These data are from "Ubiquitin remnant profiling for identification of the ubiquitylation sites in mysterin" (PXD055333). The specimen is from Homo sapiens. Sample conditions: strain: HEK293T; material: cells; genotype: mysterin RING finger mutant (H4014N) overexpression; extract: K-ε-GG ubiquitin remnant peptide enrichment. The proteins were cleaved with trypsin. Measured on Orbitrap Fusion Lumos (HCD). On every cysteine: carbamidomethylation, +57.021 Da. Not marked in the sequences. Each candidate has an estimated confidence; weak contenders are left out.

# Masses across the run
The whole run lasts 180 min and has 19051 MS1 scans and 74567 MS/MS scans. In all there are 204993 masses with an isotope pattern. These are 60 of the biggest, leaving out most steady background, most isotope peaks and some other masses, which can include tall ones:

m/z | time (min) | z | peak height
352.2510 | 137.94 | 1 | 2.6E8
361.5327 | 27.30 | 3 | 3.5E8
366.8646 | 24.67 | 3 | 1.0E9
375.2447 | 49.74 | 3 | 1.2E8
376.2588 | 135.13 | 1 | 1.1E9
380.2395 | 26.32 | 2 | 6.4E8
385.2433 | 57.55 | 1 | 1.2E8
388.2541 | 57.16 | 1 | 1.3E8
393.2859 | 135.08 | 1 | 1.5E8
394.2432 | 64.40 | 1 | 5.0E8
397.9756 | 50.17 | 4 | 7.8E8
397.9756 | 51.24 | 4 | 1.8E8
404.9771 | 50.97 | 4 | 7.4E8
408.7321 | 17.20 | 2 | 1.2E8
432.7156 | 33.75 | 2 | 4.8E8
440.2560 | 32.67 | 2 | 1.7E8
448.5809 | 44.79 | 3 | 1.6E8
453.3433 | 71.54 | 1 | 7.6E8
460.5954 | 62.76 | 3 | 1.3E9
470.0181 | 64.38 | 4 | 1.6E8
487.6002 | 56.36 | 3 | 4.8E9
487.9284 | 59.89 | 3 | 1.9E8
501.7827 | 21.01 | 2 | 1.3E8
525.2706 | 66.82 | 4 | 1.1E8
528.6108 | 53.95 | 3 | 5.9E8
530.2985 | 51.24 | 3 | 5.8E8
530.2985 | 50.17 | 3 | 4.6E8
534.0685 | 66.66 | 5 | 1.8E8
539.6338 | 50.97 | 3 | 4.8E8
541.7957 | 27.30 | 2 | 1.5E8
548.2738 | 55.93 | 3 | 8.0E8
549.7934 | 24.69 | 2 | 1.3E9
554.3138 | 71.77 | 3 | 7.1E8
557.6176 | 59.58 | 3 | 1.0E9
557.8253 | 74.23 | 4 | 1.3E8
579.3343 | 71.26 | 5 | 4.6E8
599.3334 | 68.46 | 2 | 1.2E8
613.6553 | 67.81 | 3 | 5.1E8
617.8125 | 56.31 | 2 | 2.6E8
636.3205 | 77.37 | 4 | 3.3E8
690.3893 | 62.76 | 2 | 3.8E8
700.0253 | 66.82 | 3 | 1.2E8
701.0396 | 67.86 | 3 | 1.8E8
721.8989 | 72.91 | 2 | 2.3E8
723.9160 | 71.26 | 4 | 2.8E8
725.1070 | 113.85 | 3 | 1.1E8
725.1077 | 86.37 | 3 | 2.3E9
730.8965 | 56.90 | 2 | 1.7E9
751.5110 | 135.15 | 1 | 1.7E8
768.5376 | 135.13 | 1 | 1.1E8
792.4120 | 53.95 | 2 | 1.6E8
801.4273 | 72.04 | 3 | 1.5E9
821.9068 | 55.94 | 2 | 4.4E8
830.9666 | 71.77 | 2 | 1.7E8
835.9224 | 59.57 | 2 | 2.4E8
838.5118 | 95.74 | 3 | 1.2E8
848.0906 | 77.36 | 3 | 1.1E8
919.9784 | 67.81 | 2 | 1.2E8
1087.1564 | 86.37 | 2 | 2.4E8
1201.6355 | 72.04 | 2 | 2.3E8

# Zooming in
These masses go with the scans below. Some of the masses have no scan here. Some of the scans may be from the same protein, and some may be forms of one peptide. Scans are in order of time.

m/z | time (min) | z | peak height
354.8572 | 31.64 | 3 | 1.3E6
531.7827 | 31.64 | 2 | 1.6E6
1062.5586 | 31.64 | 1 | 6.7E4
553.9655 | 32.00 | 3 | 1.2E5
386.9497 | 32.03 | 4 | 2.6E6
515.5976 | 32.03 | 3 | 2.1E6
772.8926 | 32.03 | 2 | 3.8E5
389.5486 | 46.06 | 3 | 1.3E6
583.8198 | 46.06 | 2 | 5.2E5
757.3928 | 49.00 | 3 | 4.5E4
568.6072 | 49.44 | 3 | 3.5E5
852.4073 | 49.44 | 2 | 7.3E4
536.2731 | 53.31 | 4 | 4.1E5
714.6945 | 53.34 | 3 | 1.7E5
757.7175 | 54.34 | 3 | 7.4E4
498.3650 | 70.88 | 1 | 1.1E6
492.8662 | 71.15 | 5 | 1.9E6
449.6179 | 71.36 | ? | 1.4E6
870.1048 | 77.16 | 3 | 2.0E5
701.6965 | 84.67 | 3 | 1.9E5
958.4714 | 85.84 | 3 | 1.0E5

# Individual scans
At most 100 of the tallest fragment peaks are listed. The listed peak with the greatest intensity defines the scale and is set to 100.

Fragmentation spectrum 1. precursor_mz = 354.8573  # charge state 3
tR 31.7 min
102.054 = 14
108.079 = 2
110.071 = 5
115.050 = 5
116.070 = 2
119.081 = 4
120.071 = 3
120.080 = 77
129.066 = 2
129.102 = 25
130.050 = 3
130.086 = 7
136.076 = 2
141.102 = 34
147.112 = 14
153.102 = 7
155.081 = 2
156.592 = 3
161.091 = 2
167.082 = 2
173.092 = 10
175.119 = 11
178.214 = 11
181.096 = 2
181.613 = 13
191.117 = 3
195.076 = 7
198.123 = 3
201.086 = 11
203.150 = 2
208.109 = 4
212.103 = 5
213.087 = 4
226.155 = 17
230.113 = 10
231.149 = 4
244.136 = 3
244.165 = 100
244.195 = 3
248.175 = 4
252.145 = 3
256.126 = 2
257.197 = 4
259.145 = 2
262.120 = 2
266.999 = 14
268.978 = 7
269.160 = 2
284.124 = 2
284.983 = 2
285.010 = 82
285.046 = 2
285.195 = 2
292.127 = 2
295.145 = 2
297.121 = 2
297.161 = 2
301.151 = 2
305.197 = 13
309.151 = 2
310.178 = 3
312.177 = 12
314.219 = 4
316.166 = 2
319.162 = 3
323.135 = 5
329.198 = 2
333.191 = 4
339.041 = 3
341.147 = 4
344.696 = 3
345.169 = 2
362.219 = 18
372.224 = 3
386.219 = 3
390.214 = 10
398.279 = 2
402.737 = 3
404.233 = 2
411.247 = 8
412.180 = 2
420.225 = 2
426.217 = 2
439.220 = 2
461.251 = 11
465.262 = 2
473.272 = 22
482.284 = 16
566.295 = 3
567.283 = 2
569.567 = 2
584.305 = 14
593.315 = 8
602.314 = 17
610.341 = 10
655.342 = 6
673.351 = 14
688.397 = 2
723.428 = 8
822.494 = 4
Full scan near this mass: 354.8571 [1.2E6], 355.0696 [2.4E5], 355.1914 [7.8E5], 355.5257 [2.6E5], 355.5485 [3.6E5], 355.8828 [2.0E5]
Marked peaks: 147.11 -> y1 +K, 244.17 -> y2 +P, 372.22 -> y3 +Q, 473.27 -> y4 +T, 602.31 -> y5 +E, 673.35 -> y6 +A, 390.21 -> b2 +K[GG]F, 461.25 -> b3 +A, 129.10 -> y1-H2O, 130.09 -> y1-NH3, 226.16 -> y2-H2O, 584.31 -> y5-H2O, 655.34 -> y6-H2O, 362.22 -> a2, 102.05 -> imm(E), 120.08 -> imm(F)
Match: K[GG]FAETQPK
Assignment confidence: 99%
From: Elongation factor 1-gamma (EEF1G, P26641)

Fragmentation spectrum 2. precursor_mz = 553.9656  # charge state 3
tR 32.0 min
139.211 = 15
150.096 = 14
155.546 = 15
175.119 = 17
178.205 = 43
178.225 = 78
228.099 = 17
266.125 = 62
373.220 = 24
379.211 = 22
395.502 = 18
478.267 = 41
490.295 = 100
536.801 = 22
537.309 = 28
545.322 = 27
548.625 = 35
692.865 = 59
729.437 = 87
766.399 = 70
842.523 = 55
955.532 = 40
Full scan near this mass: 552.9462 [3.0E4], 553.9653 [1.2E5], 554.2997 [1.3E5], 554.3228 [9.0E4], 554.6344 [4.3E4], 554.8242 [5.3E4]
Marked peaks: 175.12 -> y1 +R, 373.22 -> y3 +TP, 955.53 -> y7, 478.27 -> y7++, 692.87 -> y11++, 766.40 -> y12++ +F
Match: KFAETQPK[GG]KDTPR
Assignment confidence: 65%
Alternative assignments: KFAETQPKK[GG]DTPR [20%]
These differ only in where the modification sits.
From: Elongation factor 1-gamma (EEF1G, P26641)

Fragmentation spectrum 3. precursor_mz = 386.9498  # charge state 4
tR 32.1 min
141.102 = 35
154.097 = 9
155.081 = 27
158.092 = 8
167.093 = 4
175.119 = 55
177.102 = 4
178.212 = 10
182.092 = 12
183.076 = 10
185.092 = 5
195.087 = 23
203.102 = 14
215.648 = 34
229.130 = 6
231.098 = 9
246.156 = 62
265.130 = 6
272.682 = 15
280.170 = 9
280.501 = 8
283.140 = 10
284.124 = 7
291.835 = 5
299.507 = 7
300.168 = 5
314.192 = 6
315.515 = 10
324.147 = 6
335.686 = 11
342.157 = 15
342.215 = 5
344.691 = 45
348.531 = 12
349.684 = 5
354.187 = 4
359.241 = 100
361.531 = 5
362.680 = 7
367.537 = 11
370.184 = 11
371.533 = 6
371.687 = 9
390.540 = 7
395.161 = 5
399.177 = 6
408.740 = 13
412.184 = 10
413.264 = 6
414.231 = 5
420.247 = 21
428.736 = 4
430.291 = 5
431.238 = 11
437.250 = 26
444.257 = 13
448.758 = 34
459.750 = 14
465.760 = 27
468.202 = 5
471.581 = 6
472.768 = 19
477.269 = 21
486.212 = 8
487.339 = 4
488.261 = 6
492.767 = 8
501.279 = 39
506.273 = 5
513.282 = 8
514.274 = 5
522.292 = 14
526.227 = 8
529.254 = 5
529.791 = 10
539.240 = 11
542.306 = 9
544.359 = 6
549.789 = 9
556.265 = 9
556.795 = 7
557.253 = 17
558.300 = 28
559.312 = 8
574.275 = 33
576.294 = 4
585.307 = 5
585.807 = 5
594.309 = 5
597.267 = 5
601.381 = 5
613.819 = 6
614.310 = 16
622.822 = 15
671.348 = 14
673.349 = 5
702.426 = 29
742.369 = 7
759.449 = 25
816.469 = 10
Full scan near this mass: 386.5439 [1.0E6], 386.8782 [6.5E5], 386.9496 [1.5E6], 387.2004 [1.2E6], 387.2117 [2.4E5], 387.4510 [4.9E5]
Marked peaks: 175.12 -> y1 +R, 430.29 -> y3 +VR, 215.65 -> y3++, 280.17 -> y4++ +E, 344.69 -> y5++ +E, 465.76 -> y6++ +K[GG], 501.28 -> y7++ +A, 558.30 -> y8++ +N, 622.82 -> y9++ +E, 673.35 -> y10++ +T, 158.09 -> y1-NH3, 314.19 -> y2-NH3, 413.26 -> y3-NH3, 542.31 -> y4-NH3, 671.35 -> y5-NH3, 335.69 -> y5-H2O++, 492.77 -> y7-NH3++, 549.79 -> y8-NH3++, 613.82 -> y9-H2O++, 614.31 -> y9-NH3++, 182.09 -> b2-H2O, 183.08 -> b2-NH3, 283.14 -> b3-H2O, 284.12 -> b3-NH3, 412.18 -> b4-H2O, 526.23 -> b5-H2O, 597.27 -> b6-H2O
Match: QATENAK[GG]EEVRR
Assignment confidence: 99%
From: Elongation factor 1-gamma (EEF1G, P26641)

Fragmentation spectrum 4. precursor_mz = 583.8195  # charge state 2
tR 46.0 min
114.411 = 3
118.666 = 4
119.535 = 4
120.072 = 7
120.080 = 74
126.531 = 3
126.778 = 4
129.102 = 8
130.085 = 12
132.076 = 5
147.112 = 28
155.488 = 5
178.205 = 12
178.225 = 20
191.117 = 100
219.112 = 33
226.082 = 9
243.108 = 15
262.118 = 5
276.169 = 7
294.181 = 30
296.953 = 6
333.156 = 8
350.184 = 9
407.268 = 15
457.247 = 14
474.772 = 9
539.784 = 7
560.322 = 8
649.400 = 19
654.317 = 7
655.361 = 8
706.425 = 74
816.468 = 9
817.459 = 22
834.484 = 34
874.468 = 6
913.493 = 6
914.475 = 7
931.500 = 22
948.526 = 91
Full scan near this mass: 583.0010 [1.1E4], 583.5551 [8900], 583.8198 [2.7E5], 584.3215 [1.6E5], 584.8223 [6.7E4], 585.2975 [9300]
Marked peaks: 147.11 -> y1 +K, 294.18 -> y2 +F, 407.27 -> y3 +I, 649.40 -> y4 +K[GG], 706.43 -> y5 +G, 834.48 -> y6 +Q, 948.53 -> y7 +N, 474.77 -> y7++, 219.11 -> b2 +AF, 333.16 -> b3 +N, 129.10 -> y1-H2O, 130.09 -> y1-NH3, 276.17 -> y2-H2O, 817.46 -> y6-NH3, 931.50 -> y7-NH3, 539.78 -> y8-NH3++, 191.12 -> a2, 243.11 -> internal-NQ, 262.12 -> internal-FN, 560.32 -> internal-GK[GG]IF, 120.08 -> imm(F)
Match: AFNQGK[GG]IFK
Assignment confidence: 99%
From: Elongation factor 1-gamma (EEF1G, P26641)

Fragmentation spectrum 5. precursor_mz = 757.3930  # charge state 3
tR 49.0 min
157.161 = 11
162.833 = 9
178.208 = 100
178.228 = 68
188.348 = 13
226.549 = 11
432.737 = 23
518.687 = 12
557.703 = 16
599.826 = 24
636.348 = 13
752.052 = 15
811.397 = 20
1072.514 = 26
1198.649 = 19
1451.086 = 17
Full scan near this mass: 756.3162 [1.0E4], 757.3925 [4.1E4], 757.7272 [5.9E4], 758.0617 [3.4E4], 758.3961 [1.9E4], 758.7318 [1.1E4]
Marked peaks: 1198.65 -> y10, 599.83 -> y10++, 811.40 -> b8, 1072.51 -> b10 +FN
Match: GTVRPANDFNPDADAK[GG]ALRK
Assignment confidence: 55%
From: Annexin A6 (ANXA6, P08133), if the peptide is right

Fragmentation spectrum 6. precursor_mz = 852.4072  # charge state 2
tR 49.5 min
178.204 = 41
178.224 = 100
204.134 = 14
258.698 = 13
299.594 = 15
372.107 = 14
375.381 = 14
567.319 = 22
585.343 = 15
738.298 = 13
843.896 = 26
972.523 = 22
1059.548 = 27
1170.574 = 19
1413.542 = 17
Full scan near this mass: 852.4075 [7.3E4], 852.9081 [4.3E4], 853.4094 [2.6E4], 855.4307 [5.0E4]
Marked peaks: 204.13 -> y2 +GK, 567.32 -> y5 +SLY, 972.52 -> y7 +YK[GG], 1059.55 -> y8 +S, 1170.57 -> y9-NH3, 843.90 -> precursor-NH3++
Match: QEVCQSYK[GG]SLYGK
Assignment confidence: 90%
From: Annexin A6 (ANXA6, P08133)

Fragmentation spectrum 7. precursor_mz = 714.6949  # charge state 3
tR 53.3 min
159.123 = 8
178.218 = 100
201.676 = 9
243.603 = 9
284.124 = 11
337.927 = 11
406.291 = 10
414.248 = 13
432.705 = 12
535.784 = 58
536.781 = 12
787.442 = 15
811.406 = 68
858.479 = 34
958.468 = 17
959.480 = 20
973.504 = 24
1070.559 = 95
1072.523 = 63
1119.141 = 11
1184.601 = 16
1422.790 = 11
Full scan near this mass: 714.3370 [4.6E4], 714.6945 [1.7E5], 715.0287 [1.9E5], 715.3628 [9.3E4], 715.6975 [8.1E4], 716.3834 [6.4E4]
Marked peaks: 787.44 -> y6, 858.48 -> y7 +A, 973.50 -> y8 +D, 1070.56 -> y9 +P, 535.78 -> y9++, 1184.60 -> y10 +N, 414.25 -> b4, 811.41 -> b8, 958.47 -> b9 +F, 1072.52 -> b10 +N, 284.12 -> internal-PDA
Match: GTVRPANDFNPDADAK[GG]ALR
Assignment confidence: 90%
From: Annexin A6 (ANXA6, P08133)

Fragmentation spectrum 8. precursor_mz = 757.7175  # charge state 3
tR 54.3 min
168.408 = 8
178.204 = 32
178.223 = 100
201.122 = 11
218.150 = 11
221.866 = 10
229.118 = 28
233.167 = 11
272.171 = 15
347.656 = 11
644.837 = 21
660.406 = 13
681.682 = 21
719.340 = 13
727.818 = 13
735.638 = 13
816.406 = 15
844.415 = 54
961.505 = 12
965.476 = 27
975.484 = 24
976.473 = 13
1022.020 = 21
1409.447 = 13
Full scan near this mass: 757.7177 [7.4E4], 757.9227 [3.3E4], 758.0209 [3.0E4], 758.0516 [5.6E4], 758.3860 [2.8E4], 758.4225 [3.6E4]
Marked peaks: 218.15 -> y2 +AK, 844.42 -> y16++, 965.48 -> y17++ +K[GG], 1022.02 -> y18++ +L, 681.68 -> y18+++, 229.12 -> b2 +VE, 201.12 -> a2
Match: VELK[GG]GTVRPANDFNPDADAK
Assignment confidence: 60%
From: Annexin A6 (ANXA6, P08133), if the peptide is right

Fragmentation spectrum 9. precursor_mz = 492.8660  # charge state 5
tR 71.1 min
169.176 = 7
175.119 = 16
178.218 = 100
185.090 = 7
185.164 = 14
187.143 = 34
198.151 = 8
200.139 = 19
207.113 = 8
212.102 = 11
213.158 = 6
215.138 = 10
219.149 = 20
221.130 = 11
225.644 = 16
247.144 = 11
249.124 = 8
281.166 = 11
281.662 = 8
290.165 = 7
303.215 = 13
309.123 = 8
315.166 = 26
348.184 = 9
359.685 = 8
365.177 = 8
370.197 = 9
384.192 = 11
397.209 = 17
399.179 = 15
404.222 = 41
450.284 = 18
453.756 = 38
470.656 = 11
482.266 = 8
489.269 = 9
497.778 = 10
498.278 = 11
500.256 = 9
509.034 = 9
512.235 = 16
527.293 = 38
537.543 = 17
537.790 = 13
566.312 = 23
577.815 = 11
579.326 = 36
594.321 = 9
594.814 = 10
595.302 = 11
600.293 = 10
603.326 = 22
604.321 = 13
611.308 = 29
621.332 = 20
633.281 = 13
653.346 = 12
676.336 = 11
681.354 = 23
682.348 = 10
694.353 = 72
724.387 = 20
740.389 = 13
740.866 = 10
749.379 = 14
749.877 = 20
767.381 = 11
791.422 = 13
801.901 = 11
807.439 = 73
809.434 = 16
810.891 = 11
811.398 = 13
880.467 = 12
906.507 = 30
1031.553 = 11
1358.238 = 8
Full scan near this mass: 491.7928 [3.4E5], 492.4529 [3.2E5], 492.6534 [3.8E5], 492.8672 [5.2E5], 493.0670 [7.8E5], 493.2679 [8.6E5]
Marked peaks: 175.12 -> y1 +R, 303.22 -> y2 +K, 450.28 -> y3 +F, 225.64 -> y3++, 579.33 -> y4 +E, 290.17 -> y4++, 694.35 -> y5 +D, 807.44 -> y6 +L, 404.22 -> y6++, 906.51 -> y7 +V, 453.76 -> y7++, 527.29 -> y8++ +F, 577.82 -> y9++ +T, 621.33 -> y10++ +S, 200.14 -> b2 +AK, 315.17 -> b3 +D, 767.38 -> b7, 384.19 -> b7++, 880.47 -> b8 +L, 489.27 -> b9++ +P, 281.17 -> y4-H2O++, 676.34 -> y5-H2O, 749.38 -> b7-H2O, 185.16 -> internal-VL-CO, 213.16 -> internal-VL, 219.15 -> internal-FV-CO, 221.13 -> internal-TF-CO, 247.14 -> internal-FV, 249.12 -> internal-TF, 566.31 -> internal-PFAHL
Match: AKDPFAHLPK[GG]STFVLDEFKR
Assignment confidence: 99%
From: Elongation factor 1-gamma (EEF1G, P26641)
Further peaks fit a co-eluting peptide: FNHFSLTLNTNHGHILVDYSK/5 at m/z 492.25, with 397.21 -> y3, 399.18 -> b3, 512.24 -> y4, 611.31 -> y5, 633.28 -> b5, 724.39 -> y6, 1031.55 -> y9

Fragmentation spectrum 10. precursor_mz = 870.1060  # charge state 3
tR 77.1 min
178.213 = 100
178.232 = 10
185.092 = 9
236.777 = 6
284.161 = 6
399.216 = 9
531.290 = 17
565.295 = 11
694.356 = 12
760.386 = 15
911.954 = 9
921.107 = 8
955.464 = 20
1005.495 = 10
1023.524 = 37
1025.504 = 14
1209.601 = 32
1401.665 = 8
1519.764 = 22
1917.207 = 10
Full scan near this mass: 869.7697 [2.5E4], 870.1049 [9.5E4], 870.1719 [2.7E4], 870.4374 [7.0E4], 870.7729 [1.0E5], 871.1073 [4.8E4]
Marked peaks: 531.29 -> y5, 694.36 -> y6 +Y, 1023.52 -> y8 +SK[GG], 1209.60 -> y9 +W, 1519.76 -> y12 +PNV, 760.39 -> y12++, 185.09 -> b2-H2O, 284.16 -> b3-H2O
Match: TTVEGLVSTNSPNVWSK[GG]YGGLER
Assignment confidence: 60%
From: Run domain Beclin-1-interacting and cysteine-rich domain-containing protein (RUBCN, Q92622), if the peptide is right

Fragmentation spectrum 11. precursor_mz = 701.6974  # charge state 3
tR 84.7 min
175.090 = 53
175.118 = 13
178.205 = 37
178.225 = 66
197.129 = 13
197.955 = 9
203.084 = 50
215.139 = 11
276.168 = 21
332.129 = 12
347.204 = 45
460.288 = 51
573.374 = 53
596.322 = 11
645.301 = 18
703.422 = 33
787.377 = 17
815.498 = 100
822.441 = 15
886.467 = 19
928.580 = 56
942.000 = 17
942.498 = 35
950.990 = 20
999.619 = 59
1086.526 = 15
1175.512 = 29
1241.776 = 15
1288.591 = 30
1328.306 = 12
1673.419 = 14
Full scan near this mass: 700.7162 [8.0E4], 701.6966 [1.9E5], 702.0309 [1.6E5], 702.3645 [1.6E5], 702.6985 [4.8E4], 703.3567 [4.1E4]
Marked peaks: 175.12 -> y1 +R, 276.17 -> y2 +T, 347.20 -> y3 +A, 460.29 -> y4 +L, 573.37 -> y5 +I, 815.50 -> y7 +IE, 928.58 -> y8 +L, 999.62 -> y9 +A, 1241.78 -> y10 +K[GG], 822.44 -> y14++, 886.47 -> y16++ +GA, 950.99 -> y17++ +E, 203.08 -> b2 +AM, 332.13 -> b3 +E, 1175.51 -> b11, 1288.59 -> b12 +L, 942.00 -> y17-H2O++, 942.50 -> y17-NH3++, 175.09 -> a2
Match: AMEGAGTDEK[GG]ALIEILATR
Assignment confidence: 99%
From: Annexin A6 (ANXA6, P08133)

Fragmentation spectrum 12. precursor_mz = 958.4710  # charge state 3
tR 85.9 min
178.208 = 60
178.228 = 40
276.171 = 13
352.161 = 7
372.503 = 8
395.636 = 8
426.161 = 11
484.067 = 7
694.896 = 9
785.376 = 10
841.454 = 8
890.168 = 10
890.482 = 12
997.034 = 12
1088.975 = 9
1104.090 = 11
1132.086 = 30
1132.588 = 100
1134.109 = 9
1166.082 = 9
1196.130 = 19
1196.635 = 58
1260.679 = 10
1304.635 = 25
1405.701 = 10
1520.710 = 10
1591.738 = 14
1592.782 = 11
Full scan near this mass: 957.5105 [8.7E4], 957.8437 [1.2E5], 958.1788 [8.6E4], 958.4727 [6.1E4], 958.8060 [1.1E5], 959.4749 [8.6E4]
Marked peaks: 276.17 -> y2 +TR, 1304.64 -> y11, 1405.70 -> y12 +T, 1520.71 -> y13 +D, 1591.74 -> y14 +A, 1166.08 -> y21++, 426.16 -> b4-H2O
Match: EDAQVAAEILEIADTPSGDK[GG]TSLETR
Assignment confidence: 60%
From: Annexin A6 (ANXA6, P08133), if the peptide is right

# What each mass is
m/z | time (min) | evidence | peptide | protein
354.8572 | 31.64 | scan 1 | K[GG]FAETQPK | EEF1G
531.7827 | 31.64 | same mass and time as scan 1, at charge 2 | K[GG]FAETQPK | EEF1G
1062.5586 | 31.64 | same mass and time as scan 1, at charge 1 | K[GG]FAETQPK | EEF1G
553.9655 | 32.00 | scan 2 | KFAETQPK[GG]KDTPR (site uncertain) | EEF1G
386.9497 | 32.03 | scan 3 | QATENAK[GG]EEVRR | EEF1G
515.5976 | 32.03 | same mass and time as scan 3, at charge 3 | QATENAK[GG]EEVRR | EEF1G
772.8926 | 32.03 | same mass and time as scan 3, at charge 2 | QATENAK[GG]EEVRR | EEF1G
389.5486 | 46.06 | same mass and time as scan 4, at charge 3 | AFNQGK[GG]IFK | EEF1G
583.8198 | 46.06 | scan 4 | AFNQGK[GG]IFK | EEF1G
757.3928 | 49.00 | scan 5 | GTVRPANDFNPDADAK[GG]ALRK (uncertain) | ANXA6, if the peptide is right
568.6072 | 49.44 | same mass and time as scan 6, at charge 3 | QEVCQSYK[GG]SLYGK | ANXA6
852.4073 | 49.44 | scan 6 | QEVCQSYK[GG]SLYGK | ANXA6
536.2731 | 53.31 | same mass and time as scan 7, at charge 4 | GTVRPANDFNPDADAK[GG]ALR | ANXA6
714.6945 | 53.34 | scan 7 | GTVRPANDFNPDADAK[GG]ALR | ANXA6
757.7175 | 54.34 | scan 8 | VELK[GG]GTVRPANDFNPDADAK (uncertain) | ANXA6, if the peptide is right
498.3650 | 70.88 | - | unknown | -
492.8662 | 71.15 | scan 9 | AKDPFAHLPK[GG]STFVLDEFKR | EEF1G
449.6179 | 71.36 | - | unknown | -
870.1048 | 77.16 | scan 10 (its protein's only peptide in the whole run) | TTVEGLVSTNSPNVWSK[GG]YGGLER (uncertain) | RUBCN, if the peptide is right (rests on one peptide)
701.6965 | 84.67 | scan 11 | AMEGAGTDEK[GG]ALIEILATR | ANXA6
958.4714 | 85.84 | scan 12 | EDAQVAAEILEIADTPSGDK[GG]TSLETR (uncertain) | ANXA6, if the peptide is right

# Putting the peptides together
- Scans 1, 2, 3, 4 and 9: 5 peptides of Elongation factor 1-gamma (EEF1G, P26641). These scans cover residues 126-137, 220-232, 276-295 and 429-437 of its 437 residues.
- Scans 6, 7 and 11: 3 peptides of Annexin A6 (ANXA6, P08133). These scans cover residues 56-68, 355-373 and 447-465 of its 673 residues. Scans 5, 8 and 12 may belong here too.